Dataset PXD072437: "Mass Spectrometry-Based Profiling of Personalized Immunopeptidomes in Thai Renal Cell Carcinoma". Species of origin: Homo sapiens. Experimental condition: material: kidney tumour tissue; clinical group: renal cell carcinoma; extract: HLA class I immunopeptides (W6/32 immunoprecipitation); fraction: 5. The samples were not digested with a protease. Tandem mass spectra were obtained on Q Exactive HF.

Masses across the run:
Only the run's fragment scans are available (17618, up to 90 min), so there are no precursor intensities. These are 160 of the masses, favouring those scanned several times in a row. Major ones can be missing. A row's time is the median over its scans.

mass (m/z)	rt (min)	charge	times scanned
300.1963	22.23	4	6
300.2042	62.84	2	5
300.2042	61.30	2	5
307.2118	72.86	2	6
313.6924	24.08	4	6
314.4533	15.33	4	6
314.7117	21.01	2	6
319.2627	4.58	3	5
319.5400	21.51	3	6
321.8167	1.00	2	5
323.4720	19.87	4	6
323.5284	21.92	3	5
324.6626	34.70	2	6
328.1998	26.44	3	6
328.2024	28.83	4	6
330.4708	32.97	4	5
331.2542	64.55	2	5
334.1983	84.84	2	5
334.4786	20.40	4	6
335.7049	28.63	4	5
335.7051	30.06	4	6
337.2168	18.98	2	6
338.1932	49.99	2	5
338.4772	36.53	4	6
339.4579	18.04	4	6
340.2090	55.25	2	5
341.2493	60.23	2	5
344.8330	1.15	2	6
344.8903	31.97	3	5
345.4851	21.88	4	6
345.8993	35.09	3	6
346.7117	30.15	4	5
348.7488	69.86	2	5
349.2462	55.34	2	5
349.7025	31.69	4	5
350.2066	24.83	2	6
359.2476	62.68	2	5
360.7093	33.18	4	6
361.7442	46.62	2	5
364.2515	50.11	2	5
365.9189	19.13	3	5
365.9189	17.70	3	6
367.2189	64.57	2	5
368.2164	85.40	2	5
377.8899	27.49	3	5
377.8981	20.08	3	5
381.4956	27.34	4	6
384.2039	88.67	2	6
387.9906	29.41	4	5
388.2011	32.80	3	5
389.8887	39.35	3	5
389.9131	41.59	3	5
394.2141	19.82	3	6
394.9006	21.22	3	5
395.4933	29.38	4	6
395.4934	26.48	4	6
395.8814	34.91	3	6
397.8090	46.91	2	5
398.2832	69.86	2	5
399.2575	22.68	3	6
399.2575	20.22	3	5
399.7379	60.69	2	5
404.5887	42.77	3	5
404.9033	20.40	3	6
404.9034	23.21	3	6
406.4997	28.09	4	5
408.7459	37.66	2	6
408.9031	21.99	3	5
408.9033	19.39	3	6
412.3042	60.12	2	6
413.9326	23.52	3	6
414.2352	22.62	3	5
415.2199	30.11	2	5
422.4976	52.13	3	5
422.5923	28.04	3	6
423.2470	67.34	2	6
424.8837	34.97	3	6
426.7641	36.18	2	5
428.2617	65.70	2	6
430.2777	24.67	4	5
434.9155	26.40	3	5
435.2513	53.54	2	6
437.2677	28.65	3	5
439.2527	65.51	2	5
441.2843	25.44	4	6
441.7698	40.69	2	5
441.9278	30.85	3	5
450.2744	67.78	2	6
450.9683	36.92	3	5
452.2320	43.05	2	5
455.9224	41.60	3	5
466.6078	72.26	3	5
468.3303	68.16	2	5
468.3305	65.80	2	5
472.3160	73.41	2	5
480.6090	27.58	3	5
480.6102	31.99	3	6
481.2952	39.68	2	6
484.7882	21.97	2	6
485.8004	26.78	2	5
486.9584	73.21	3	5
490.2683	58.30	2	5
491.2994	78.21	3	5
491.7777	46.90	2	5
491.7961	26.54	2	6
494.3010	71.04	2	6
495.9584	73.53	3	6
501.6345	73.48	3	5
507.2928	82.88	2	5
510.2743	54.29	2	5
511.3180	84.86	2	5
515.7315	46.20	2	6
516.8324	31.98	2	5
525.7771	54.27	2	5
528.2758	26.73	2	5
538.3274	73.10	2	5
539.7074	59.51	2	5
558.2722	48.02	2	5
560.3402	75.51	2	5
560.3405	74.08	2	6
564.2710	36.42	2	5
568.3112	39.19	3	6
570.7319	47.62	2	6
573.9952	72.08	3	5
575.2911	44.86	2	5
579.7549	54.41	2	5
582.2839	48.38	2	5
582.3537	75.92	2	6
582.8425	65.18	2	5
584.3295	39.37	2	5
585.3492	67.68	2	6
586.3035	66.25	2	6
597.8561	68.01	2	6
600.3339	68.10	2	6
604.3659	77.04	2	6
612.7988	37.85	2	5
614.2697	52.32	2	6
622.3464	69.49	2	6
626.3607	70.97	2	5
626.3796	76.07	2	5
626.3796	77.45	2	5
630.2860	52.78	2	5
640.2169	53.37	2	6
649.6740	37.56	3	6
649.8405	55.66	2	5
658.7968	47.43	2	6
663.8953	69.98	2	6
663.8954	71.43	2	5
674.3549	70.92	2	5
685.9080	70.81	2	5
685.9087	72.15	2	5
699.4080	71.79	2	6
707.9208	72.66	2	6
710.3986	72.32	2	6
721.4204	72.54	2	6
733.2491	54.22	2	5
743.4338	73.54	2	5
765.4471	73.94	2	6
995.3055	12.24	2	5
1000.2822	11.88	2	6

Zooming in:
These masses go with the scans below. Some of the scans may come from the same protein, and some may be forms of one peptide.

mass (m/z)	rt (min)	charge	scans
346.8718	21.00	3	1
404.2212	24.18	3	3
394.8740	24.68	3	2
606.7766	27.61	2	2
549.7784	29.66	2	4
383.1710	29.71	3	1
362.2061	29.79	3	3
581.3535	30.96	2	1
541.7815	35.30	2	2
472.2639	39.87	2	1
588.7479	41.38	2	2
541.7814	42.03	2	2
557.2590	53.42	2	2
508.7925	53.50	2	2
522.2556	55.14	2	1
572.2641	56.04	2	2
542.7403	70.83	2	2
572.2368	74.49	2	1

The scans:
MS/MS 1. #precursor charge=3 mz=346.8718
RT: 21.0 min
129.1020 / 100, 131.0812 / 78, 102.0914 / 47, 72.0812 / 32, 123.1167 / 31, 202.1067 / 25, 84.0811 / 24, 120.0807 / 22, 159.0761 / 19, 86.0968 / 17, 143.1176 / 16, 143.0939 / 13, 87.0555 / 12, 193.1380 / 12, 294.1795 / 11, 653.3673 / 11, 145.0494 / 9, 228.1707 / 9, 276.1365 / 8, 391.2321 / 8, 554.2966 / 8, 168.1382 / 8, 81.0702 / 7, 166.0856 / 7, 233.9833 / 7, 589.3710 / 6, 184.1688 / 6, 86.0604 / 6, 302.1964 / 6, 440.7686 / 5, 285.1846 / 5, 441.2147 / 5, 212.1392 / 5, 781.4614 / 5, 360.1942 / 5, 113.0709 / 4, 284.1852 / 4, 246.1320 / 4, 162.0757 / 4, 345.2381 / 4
Possible sequences:
1. SAVKVLM[+15.9949]KF | secure, 99%
From: AP-1 complex subunit beta-1 (AP1B1, Q10567) (or a close relative)
Explained peaks:
| m/z | ion |
|---|---|
| 72.08 | imm. V |
| 84.08 | imm. K-NH3 |
| 86.10 | imm. L/I |
| 120.08 | imm. F |
| 131.08 | a2 |
| 159.08 | b2 |
| 166.09 | y1 |
| 294.18 | y2 |
| 360.19 | internal-VLM[+15.9949] |
| 391.23 | y6^2 |
| 440.77 | y7^2 |
| 441.21 | y3 |
| 554.30 | y4 |
| 589.37 | y5-CH4SO |
| 653.37 | y5 |
| 781.46 | y6 |

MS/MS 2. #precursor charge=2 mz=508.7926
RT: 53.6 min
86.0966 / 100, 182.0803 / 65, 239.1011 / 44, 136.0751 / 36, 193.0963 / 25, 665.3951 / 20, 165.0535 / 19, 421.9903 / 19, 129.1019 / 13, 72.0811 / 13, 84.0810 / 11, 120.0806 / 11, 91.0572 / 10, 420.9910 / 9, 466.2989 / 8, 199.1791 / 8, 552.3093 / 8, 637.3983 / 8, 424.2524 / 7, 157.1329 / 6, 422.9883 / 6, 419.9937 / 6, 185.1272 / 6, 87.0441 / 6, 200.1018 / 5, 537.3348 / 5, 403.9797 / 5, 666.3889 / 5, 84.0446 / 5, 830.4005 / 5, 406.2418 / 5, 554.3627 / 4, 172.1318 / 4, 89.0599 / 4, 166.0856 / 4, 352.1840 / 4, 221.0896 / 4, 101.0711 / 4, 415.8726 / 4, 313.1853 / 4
Possible sequences:
1. [-17.0265]-QLKAQILGY | secure, 99%
From: Centriole and centriolar satellite protein OFD1 (OFD1, O75665)
Explained peaks:
| m/z | ion |
|---|---|
| 84.04 | a1 |
| 84.08 | imm. K-NH3 |
| 86.10 | imm. L/I |
| 101.07 | imm. Q |
| 136.08 | imm. Y |
| 182.08 | y1 |
| 200.10 | internal-AQ |
| 221.09 | y2-H2O |
| 239.10 | y2 |
| 313.19 | internal-AQI |
| 352.18 | y3 |
| 406.24 | b4-H2O |
| 424.25 | b4 |
| 552.31 | b5 |
| 637.40 | a6 |
| 665.40 | b6 |
| 666.39 | b6 iso1 |

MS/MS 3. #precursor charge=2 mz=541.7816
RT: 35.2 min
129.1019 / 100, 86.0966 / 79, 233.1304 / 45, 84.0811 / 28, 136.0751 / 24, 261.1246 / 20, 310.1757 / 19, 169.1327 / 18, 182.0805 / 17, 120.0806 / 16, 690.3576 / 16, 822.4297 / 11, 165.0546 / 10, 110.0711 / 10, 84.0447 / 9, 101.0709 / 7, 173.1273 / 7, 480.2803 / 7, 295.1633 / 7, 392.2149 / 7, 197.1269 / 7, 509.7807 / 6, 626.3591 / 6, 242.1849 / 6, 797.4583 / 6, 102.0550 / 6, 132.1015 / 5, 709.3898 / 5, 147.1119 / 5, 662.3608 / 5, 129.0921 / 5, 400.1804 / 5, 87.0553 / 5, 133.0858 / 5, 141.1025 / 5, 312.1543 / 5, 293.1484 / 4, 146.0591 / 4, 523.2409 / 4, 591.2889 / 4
Possible sequences:
1. M[+15.9949]LDNLGLKY | secure, 99%
From: Histamine N-methyltransferase (HNMT, P50135)
Explained peaks:
| m/z | ion |
|---|---|
| 84.08 | imm. K-NH3 |
| 86.10 | imm. L/I |
| 87.06 | imm. N |
| 136.08 | imm. Y |
| 182.08 | y1 |
| 197.13 | b2-CH4SO |
| 233.13 | a2 |
| 242.18 | internal-LK |
| 261.12 | b2 |
| 293.15 | y2-NH3 |
| 310.18 | y2 |
| 312.15 | b3-CH4SO |
| 400.18 | internal-DNLG |
| 480.28 | y4 |
| 509.78 | precursor-CH4SO^2 |
| 709.39 | b7-CH4SO |
| 822.43 | y7 |

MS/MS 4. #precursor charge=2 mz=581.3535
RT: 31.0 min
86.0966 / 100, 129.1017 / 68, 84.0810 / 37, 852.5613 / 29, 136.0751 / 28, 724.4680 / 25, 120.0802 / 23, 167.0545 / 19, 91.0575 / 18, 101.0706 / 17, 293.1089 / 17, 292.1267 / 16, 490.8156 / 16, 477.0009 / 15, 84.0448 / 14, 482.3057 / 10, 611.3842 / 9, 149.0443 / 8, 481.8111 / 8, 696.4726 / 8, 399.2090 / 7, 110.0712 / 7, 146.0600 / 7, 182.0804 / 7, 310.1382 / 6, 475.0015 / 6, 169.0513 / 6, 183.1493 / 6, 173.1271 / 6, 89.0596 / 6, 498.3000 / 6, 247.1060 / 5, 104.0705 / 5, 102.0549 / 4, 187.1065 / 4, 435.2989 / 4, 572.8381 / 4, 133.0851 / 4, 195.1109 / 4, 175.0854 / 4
Possible sequences:
1. RVLELLKQY | secure, 99%
From: Nesprin-2 (SYNE2, Q8WXH0)
Explained peaks:
| m/z | ion |
|---|---|
| 84.04 | imm. E-H2O |
| 84.08 | imm. K-NH3 |
| 86.10 | imm. L/I |
| 101.07 | imm. Q |
| 102.05 | imm. E |
| 136.08 | imm. Y |
| 182.08 | y1 |
| 292.13 | y2-H2O |
| 293.11 | y2-NH3 |
| 310.14 | y2 |
| 481.81 | b8-H2O^2 |
| 482.31 | b8-NH3^2 |
| 490.82 | b8^2 |
| 498.30 | b4 |
| 572.84 | precursor-NH3^2 |
| 611.38 | b5 |
| 696.47 | a6 |
| 724.47 | b6 |
| 852.56 | b7 |

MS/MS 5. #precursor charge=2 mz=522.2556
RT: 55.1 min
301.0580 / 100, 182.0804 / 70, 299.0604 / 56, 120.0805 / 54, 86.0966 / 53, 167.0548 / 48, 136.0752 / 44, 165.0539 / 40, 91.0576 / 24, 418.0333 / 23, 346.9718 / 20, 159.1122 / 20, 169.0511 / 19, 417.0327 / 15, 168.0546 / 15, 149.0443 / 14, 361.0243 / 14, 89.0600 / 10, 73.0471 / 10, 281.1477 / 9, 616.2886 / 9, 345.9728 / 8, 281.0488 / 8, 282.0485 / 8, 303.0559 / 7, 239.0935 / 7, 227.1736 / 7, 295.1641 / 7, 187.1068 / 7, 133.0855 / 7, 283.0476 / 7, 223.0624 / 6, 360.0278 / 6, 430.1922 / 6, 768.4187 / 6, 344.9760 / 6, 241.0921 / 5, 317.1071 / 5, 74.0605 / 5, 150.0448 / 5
Possible sequences:
1. SVDSNLFVY | secure, 99%
From: DmX-like protein 2 (DMXL2, Q8TDJ6)
Explained peaks:
| m/z | ion |
|---|---|
| 86.10 | imm. L/I |
| 120.08 | imm. F |
| 136.08 | imm. Y |
| 159.11 | a2 |
| 182.08 | y1 |
| 187.11 | b2 |
| 281.15 | y2 |
| 317.11 | internal-DSN |
| 430.19 | internal-DSNL |
| 616.29 | b6 |

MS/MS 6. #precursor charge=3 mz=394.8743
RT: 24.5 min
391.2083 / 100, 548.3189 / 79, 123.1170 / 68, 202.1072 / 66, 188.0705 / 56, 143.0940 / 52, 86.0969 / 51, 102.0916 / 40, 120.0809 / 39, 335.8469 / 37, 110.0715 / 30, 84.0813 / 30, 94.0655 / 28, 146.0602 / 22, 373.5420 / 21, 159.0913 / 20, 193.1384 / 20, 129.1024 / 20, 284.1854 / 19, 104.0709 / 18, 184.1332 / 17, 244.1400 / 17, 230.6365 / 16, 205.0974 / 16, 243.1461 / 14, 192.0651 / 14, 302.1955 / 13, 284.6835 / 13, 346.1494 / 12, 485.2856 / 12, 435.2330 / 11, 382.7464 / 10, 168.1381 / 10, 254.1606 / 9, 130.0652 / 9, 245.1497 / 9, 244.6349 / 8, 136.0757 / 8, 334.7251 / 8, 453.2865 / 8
Possible sequences:
1. SRFPM[+15.9949]PRYI | secure, 99%
From: Protein transport protein Sec23A (SEC23A, Q15436)
Explained peaks:
| m/z | ion |
|---|---|
| 86.10 | imm. L/I |
| 120.08 | imm. F |
| 136.08 | imm. Y |
| 244.14 | b2 |
| 244.63 | b4^2 |
| 373.54 | precursor-CH4SO^3 |
| 391.21 | b3 |
| 548.32 | y4 |

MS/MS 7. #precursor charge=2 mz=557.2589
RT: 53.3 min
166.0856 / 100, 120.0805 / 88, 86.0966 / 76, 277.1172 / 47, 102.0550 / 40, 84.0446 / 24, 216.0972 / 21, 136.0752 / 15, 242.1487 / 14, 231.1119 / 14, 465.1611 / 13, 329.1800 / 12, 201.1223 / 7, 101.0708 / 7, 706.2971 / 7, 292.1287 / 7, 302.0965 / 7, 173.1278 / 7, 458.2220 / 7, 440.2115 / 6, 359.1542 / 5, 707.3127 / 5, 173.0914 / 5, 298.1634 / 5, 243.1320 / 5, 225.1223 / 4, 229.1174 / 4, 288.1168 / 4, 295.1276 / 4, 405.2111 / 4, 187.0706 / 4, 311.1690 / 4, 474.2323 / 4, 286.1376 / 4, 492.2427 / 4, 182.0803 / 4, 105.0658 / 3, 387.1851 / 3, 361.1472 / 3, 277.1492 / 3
Possible sequences:
1. EYGDQLLEF | favoured, 70%
From: Disks large homolog 5 (DLG5, Q8TDM6), if the peptide is right
Explained peaks:
| m/z | ion |
|---|---|
| 84.04 | imm. E-H2O |
| 86.10 | imm. L/I |
| 101.07 | imm. Q |
| 102.06 | a1 |
| 120.08 | imm. F |
| 136.08 | imm. Y |
| 166.09 | y1 |
| 225.12 | internal-LE-H2O |
| 242.15 | internal-QL |
| 243.13 | internal-LE |
| 277.12 | y2-H2O |
| 295.13 | y2 |
| 465.16 | b4 |
| 706.30 | b6 |
| 707.31 | b6 iso1 |

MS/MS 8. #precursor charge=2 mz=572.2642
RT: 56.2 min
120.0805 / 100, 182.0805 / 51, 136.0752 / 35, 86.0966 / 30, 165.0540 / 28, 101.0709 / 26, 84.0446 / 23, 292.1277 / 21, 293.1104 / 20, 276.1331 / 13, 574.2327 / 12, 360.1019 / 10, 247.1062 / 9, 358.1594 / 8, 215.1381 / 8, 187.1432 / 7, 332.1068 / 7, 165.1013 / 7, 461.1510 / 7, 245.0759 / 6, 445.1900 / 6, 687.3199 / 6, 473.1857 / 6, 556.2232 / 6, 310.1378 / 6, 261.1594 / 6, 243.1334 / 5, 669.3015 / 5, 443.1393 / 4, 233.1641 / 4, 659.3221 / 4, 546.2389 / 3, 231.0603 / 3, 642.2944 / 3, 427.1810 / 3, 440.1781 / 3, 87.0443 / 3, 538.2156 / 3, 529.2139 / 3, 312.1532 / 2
Possible sequences:
1. LTDDELFQY | secure, 99%
From: Phosphatidylinositol 4,5-bisphosphate 3-kinase catalytic subunit delta isoform (PIK3CD, O00329)
Explained peaks:
| m/z | ion |
|---|---|
| 84.04 | imm. E-H2O |
| 86.10 | imm. L/I |
| 101.07 | imm. Q |
| 120.08 | imm. F |
| 136.08 | imm. Y |
| 182.08 | y1 |
| 187.14 | a2 |
| 215.14 | b2 |
| 231.06 | internal-DD |
| 233.16 | internal-LF-CO |
| 243.13 | internal-EL |
| 245.08 | internal-DE |
| 261.16 | internal-LF |
| 276.13 | internal-FQ |
| 292.13 | y2-H2O |
| 293.11 | y2-NH3 |
| 310.14 | y2 |
| 312.15 | b3-H2O |
| 332.11 | internal-TDD |
| 358.16 | internal-DEL |
| 360.10 | internal-DDE |
| 427.18 | b4-H2O |
| 440.18 | y3-NH3 |
| 445.19 | b4 |
| 461.15 | internal-TDDE |
| 473.19 | internal-DDEL |
| 546.24 | a5 |
| 556.22 | b5-H2O |
| 574.23 | b5 |
| 659.32 | a6 |
| 669.30 | b6-H2O |
| 687.32 | b6 |

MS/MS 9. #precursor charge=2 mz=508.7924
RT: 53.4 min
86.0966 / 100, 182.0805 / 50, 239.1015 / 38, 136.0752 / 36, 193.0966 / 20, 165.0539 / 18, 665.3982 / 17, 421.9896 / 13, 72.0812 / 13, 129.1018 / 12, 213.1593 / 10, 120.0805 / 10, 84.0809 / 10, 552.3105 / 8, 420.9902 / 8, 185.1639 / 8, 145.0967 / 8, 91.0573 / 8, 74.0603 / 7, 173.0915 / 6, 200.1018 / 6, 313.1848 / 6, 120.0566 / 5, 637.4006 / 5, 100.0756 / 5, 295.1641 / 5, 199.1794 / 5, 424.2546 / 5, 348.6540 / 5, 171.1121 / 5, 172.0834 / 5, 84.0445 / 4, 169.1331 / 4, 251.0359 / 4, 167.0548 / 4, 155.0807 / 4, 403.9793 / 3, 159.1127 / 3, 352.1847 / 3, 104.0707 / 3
Same precursor as scan 2 and at about the same time. Shared peaks include scan 2's b4, b5, b6, y1, y2 and y3.
Possible sequences:
1. [-17.0265]-QLKAQILGY | secure, 99%
From: Centriole and centriolar satellite protein OFD1 (OFD1, O75665)
Explained peaks:
| m/z | ion |
|---|---|
| 84.04 | a1 |
| 84.08 | imm. K-NH3 |
| 86.10 | imm. L/I |
| 136.08 | imm. Y |
| 171.11 | internal-LG |
| 182.08 | y1 |
| 200.10 | internal-AQ |
| 239.10 | y2 |
| 313.18 | internal-AQI |
| 352.18 | y3 |
| 424.25 | b4 |
| 552.31 | b5 |
| 637.40 | a6 |
| 665.40 | b6 |

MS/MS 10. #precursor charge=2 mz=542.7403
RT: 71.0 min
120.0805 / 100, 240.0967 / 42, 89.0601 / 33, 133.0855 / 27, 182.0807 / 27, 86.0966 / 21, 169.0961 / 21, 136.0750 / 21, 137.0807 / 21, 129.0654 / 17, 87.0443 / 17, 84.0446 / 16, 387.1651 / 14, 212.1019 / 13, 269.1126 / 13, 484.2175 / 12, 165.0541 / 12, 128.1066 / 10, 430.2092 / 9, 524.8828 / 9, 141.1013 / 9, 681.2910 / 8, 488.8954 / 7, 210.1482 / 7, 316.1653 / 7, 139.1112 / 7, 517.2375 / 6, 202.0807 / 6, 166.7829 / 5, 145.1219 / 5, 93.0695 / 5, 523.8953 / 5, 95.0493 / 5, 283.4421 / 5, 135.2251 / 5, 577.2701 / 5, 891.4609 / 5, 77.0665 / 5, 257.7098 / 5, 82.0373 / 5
Possible sequences:
1. [-17.0265]-QQFPAFNSY | secure, 99%
From: E3 ubiquitin-protein ligase RNF10 (RNF10, Q8N5U6)
Explained peaks:
| m/z | ion |
|---|---|
| 84.04 | a1 |
| 120.08 | imm. F |
| 136.08 | imm. Y |
| 141.10 | internal-PA-CO |
| 169.10 | internal-PA |
| 182.08 | y1 |
| 202.08 | internal-NS |
| 212.10 | a2 |
| 240.10 | b2 |
| 269.11 | y2 |
| 316.17 | internal-FPA |
| 387.17 | b3 |
| 430.21 | internal-PAFN |
| 484.22 | b4 |
| 517.24 | internal-PAFNS |
| 681.29 | y6-NH3 |

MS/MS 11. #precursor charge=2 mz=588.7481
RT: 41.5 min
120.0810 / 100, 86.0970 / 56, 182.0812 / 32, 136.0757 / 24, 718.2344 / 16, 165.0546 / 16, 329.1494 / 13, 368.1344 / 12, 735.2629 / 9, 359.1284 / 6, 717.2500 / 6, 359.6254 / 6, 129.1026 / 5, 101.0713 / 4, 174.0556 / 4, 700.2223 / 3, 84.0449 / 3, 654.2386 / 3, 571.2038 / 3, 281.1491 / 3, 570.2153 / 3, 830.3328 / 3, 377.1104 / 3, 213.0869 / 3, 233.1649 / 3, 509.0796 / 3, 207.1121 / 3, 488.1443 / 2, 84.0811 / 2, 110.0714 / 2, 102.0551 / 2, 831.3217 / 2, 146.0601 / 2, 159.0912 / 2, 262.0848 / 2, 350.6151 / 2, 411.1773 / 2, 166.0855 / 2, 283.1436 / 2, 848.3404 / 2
Possible sequences:
1. QTEDNM[+15.9949]LFY | probable, 90%
From: Regulator of MON1-CCZ1 complex (RMC1, Q96DM3)
Explained peaks:
| m/z | ion |
|---|---|
| 84.04 | imm. E-H2O |
| 86.10 | imm. L/I |
| 101.07 | a1 |
| 102.06 | imm. E |
| 120.08 | imm. F |
| 136.08 | imm. Y |
| 182.08 | y1 |
| 213.09 | b2-NH3 |
| 262.08 | internal-NM[+15.9949] |
| 329.15 | y2 |
| 377.11 | internal-DNM[+15.9949] |
| 570.22 | b5-H2O |
| 571.20 | b5-NH3 |
| 717.25 | b6-H2O |
| 718.23 | b6-NH3 |
| 735.26 | b6 |
| 830.33 | b7-H2O |
| 831.32 | b7-NH3 |
| 848.34 | b7 |

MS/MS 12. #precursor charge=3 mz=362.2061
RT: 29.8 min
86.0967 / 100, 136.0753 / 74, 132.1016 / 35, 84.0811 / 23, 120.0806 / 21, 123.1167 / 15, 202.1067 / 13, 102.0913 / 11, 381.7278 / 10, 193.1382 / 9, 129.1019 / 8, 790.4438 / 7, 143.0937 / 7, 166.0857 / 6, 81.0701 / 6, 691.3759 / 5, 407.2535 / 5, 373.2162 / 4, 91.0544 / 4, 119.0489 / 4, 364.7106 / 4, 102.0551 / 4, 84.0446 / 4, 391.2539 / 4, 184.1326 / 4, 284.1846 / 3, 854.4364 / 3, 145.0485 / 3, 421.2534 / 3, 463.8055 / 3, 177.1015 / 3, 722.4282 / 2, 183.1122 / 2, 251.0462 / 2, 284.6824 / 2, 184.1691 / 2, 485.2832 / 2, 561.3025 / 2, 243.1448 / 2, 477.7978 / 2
Possible sequences:
1. KTKGFEVYL | probable, 90%
From: YLP motif-containing protein 1 (YLPM1, P49750)
Explained peaks:
| m/z | ion |
|---|---|
| 84.04 | imm. E-H2O |
| 84.08 | imm. K-NH3 |
| 86.10 | imm. L/I |
| 102.06 | imm. E |
| 120.08 | imm. F |
| 132.10 | y1 |
| 136.08 | imm. Y |
| 691.38 | b6 |
| 790.44 | b7 |

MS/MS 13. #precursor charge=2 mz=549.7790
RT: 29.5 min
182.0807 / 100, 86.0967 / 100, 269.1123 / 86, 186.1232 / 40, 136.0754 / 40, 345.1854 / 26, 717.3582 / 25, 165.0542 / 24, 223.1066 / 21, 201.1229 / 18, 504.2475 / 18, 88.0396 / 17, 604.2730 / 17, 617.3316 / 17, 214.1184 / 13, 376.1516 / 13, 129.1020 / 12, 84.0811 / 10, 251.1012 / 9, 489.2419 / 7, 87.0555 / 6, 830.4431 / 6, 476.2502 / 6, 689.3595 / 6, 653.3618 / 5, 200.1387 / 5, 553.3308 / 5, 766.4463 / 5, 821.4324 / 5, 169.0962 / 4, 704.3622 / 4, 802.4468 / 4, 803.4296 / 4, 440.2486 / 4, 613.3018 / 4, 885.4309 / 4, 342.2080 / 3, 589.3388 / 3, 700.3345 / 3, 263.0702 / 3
Possible sequences:
1. NVKM[+15.9949]DILSY | secure, 99%
From: Glutathione peroxidase 3 (GPX3, P22352)
Explained peaks:
| m/z | ion |
|---|---|
| 84.08 | imm. K-NH3 |
| 86.10 | imm. L/I |
| 87.06 | a1 |
| 88.04 | imm. D |
| 136.08 | imm. Y |
| 182.08 | y1 |
| 186.12 | a2 |
| 201.12 | internal-LS |
| 214.12 | b2 |
| 251.10 | y2-H2O |
| 263.07 | internal-M[+15.9949]D |
| 269.11 | y2 |
| 342.21 | b3 |
| 376.15 | internal-M[+15.9949]DI |
| 489.24 | b4 |
| 504.25 | internal-KM[+15.9949]DI |
| 604.27 | b5 |
| 653.36 | b6-CH4SO |
| 689.36 | a6 |
| 700.33 | b6-NH3 |
| 717.36 | b6 |
| 766.45 | b7-CH4SO |
| 802.45 | a7 |
| 821.43 | y7-CH4SO |
| 830.44 | b7 |
| 885.43 | y7 |

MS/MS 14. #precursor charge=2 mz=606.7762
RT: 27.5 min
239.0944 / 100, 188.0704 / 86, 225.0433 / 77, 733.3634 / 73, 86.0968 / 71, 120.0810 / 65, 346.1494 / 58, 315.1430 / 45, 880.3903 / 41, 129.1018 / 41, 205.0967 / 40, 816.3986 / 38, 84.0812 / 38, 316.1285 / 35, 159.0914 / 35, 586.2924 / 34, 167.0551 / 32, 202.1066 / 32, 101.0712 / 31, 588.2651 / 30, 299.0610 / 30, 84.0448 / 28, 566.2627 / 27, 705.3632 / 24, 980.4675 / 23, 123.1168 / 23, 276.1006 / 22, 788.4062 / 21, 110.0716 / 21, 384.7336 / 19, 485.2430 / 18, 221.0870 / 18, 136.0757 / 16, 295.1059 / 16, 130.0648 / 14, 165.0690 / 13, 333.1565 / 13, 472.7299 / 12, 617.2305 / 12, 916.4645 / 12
Possible sequences:
1. RAQETFM[+15.9949]QW | secure, 99%
From: Monoacylglycerol lipase ABHD2 (ABHD2, P08910)
Explained peaks:
| m/z | ion |
|---|---|
| 84.04 | imm. E-H2O |
| 101.07 | imm. Q |
| 120.08 | imm. F |
| 159.09 | imm. W |
| 205.10 | y1 |
| 315.14 | y2-H2O |
| 316.13 | y2-NH3 |
| 333.16 | y2 |
| 485.24 | b4 |
| 586.29 | b5 |
| 705.36 | a6 |
| 733.36 | b6 |
| 816.40 | b7-CH4SO |
| 880.39 | b7 |

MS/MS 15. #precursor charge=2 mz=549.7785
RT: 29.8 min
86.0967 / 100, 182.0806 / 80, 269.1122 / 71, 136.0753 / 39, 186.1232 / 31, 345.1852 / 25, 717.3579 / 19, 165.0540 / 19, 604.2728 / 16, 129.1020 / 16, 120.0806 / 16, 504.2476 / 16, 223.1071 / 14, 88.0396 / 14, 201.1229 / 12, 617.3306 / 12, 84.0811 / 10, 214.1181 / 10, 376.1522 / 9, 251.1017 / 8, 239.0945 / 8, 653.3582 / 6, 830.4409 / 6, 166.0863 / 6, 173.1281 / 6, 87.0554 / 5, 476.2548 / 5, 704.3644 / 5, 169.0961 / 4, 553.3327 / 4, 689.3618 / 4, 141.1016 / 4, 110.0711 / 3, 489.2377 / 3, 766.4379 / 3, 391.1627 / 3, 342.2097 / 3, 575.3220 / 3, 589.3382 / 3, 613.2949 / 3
Same precursor as scan 13 and at about the same time. Shared peaks include that scan's b2, b3, b5, b6, b7, y1 and y2.
Possible sequences:
1. NVKM[+15.9949]DILSY | secure, 99%
From: Glutathione peroxidase 3 (GPX3, P22352)
Explained peaks:
| m/z | ion |
|---|---|
| 84.08 | imm. K-NH3 |
| 86.10 | imm. L/I |
| 87.06 | a1 |
| 88.04 | imm. D |
| 136.08 | imm. Y |
| 173.13 | internal-LS-CO |
| 182.08 | y1 |
| 186.12 | a2 |
| 201.12 | internal-LS |
| 214.12 | b2 |
| 251.10 | y2-H2O |
| 269.11 | y2 |
| 342.21 | b3 |
| 376.15 | internal-M[+15.9949]DI |
| 391.16 | internal-KM[+15.9949]D |
| 489.24 | internal-M[+15.9949]DIL |
| 504.25 | internal-KM[+15.9949]DI |
| 604.27 | b5 |
| 653.36 | b6-CH4SO |
| 689.36 | a6 |
| 717.36 | b6 |
| 766.44 | b7-CH4SO |
| 830.44 | b7 |

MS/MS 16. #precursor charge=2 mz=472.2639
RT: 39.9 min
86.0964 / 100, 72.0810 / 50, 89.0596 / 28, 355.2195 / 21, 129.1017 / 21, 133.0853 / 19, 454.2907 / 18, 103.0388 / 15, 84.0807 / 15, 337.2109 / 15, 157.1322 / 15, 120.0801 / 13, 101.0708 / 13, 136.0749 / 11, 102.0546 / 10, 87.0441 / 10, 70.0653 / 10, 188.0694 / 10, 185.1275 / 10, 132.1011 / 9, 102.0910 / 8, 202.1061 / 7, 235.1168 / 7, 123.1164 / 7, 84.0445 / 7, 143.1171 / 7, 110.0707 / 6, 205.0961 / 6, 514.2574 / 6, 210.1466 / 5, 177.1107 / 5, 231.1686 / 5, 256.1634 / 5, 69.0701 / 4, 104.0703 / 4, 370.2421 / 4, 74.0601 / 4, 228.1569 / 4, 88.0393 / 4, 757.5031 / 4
Possible sequences:
1. SQANIAQVL | probable, 90%
From: AP-1 complex subunit beta-1 (AP1B1, Q10567) (or a close relative)
Explained peaks:
| m/z | ion |
|---|---|
| 72.08 | imm. V |
| 84.04 | imm. Q-NH3 |
| 86.10 | imm. L/I |
| 101.07 | imm. Q |
| 132.10 | y1 |
| 231.17 | y2 |
| 514.26 | b5 |

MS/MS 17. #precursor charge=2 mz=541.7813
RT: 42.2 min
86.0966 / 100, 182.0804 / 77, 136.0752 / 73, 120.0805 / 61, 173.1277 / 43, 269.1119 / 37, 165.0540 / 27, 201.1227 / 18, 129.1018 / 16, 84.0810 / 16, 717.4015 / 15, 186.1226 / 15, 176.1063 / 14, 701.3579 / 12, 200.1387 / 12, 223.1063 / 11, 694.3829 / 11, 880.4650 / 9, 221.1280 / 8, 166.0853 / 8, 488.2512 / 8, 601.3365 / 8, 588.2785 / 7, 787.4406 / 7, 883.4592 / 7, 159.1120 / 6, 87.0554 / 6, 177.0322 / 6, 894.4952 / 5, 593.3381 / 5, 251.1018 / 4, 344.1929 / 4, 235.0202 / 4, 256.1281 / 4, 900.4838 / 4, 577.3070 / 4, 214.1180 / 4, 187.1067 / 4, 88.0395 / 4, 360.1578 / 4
Relative to scan 15, the neutral mass is about 15.99 Da lighter. The peaks in common include scan 15's b2, y1 and y2. Shifted by that mass: that scan's b5 to 588.28, b6 to 701.36.
Possible sequences:
1. NVKMDILSY | secure, 99%
From: Glutathione peroxidase 3 (GPX3, P22352)
Explained peaks:
| m/z | ion |
|---|---|
| 84.08 | imm. K-NH3 |
| 86.10 | imm. L/I |
| 87.06 | a1 |
| 88.04 | imm. D |
| 136.08 | imm. Y |
| 173.13 | internal-LS-CO |
| 182.08 | y1 |
| 186.12 | a2 |
| 201.12 | internal-LS |
| 214.12 | b2 |
| 251.10 | y2-H2O |
| 269.11 | y2 |
| 360.16 | internal-MDI |
| 488.25 | internal-KMDI |
| 588.28 | b5 |
| 701.36 | b6 |
| 883.46 | b8-H2O |

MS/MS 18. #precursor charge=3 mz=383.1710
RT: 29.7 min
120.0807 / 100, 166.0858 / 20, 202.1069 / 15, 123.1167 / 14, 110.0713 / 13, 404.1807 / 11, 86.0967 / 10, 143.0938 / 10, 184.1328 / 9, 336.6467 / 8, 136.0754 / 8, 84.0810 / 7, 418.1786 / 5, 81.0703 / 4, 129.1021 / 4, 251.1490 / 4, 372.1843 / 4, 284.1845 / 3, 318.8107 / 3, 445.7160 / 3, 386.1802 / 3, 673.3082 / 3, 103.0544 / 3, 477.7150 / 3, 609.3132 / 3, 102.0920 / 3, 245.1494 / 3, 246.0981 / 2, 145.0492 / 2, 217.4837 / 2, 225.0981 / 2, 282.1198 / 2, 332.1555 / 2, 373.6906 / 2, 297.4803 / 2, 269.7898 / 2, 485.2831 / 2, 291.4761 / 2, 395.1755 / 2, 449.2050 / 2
Possible sequences:
1. GSHSM[+15.9949]RYFF | secure, 99%
From: HLA class I histocompatibility antigen, A alpha chain (HLA-A, P04439)
Explained peaks:
| m/z | ion |
|---|---|
| 110.07 | imm. H |
| 120.08 | imm. F |
| 136.08 | imm. Y |
| 166.09 | y1 |
| 225.10 | internal-SH |
| 282.12 | b3 |
| 336.65 | b6^2 |
| 418.18 | b7^2 |

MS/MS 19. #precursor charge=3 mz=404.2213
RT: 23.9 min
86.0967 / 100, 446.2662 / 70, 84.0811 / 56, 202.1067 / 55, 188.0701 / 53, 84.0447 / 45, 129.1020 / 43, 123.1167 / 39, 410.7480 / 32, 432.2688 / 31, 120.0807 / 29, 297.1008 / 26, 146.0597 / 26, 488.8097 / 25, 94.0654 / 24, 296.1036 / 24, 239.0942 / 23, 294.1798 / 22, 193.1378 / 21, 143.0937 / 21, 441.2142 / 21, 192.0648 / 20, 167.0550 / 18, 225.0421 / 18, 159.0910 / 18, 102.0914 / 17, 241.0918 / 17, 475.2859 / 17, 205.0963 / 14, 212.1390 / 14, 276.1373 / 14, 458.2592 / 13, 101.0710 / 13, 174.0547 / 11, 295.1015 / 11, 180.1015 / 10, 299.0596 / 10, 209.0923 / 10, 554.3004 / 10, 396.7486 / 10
Possible sequences:
1. KTLDQAIM[+15.9949]KF | probable, 90%
From: DNA repair protein RAD50 (RAD50, Q92878)
Explained peaks:
| m/z | ion |
|---|---|
| 84.04 | imm. Q-NH3 |
| 84.08 | imm. K-NH3 |
| 86.10 | imm. L/I |
| 101.07 | imm. Q |
| 120.08 | imm. F |
| 212.14 | b2-H2O |
| 294.18 | y2 |
| 441.21 | y3 |
| 458.26 | b4 |
| 554.30 | y4 |

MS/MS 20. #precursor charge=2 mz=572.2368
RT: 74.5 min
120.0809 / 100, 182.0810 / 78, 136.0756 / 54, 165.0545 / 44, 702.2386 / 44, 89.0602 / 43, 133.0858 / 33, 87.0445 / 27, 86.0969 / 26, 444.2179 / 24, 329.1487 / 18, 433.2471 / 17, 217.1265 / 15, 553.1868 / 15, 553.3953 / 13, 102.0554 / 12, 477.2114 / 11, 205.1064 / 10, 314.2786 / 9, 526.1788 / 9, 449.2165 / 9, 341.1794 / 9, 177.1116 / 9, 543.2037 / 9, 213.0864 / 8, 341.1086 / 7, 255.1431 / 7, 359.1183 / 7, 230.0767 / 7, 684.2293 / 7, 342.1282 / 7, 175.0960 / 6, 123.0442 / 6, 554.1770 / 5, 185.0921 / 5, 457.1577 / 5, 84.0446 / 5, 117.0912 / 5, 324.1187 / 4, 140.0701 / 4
Relative to scan 11, the neutral mass is about 33.02 Da lighter. Shared peaks include that scan's y1 and y2. Shifted by that mass: scan 11's b6 to 702.24.
Possible sequences:
1. [-17.0265]-QTEDNMLFY | secure, 99%
From: Regulator of MON1-CCZ1 complex (RMC1, Q96DM3)
Explained peaks:
| m/z | ion |
|---|---|
| 84.04 | a1 |
| 86.10 | imm. L/I |
| 102.06 | imm. E |
| 120.08 | imm. F |
| 136.08 | imm. Y |
| 182.08 | y1 |
| 185.09 | a2 |
| 213.09 | b2 |
| 230.08 | internal-DN |
| 324.12 | b3-H2O |
| 329.15 | y2 |
| 341.11 | internal-EDN-H2O |
| 342.13 | b3 |
| 359.12 | internal-EDN |
| 457.16 | b4 |
| 553.19 | b5-H2O |
| 554.18 | b5-NH3 |
| 684.23 | b6-H2O |
| 702.24 | b6 |

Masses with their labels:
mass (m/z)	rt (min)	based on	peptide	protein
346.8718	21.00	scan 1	SAVKVLM[+15.9949]KF	AP1B1 (or a close relative)
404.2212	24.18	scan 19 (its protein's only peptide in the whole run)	KTLDQAIM[+15.9949]KF	RAD50 (rests on one peptide)
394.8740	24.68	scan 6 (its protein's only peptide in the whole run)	SRFPM[+15.9949]PRYI	SEC23A (rests on one peptide)
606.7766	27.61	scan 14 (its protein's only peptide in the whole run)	RAQETFM[+15.9949]QW	ABHD2 (rests on one peptide)
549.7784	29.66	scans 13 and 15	NVKM[+15.9949]DILSY	GPX3
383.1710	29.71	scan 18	GSHSM[+15.9949]RYFF	HLA-A
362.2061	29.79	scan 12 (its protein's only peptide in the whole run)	KTKGFEVYL	YLPM1 (rests on one peptide)
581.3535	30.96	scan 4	RVLELLKQY	SYNE2
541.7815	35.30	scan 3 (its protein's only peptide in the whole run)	M[+15.9949]LDNLGLKY	HNMT (rests on one peptide)
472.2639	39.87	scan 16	SQANIAQVL	AP1B1 (or a close relative)
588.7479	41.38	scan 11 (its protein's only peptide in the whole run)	QTEDNM[+15.9949]LFY	RMC1 (rests on one peptide)
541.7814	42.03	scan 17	NVKMDILSY	GPX3
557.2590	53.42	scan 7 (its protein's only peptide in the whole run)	EYGDQLLEF (uncertain)	DLG5, if the peptide is right (rests on one peptide)
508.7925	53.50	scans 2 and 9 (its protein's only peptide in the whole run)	[-17.0265]-QLKAQILGY	OFD1 (rests on one peptide)
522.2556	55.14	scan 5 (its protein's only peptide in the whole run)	SVDSNLFVY	DMXL2 (rests on one peptide)
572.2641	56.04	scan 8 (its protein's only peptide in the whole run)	LTDDELFQY	PIK3CD (rests on one peptide)
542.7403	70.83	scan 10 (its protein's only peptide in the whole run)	[-17.0265]-QQFPAFNSY	RNF10 (rests on one peptide)
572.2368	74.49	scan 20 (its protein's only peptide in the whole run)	[-17.0265]-QTEDNMLFY	RMC1 (rests on one peptide)

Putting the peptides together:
- Scans 1 and 16: 2 peptides of AP-1 complex subunit beta-1 (AP1B1, Q10567). These scans cover residues 258-266 and 347-355 of its 949 residues. Each could also come from a close relative.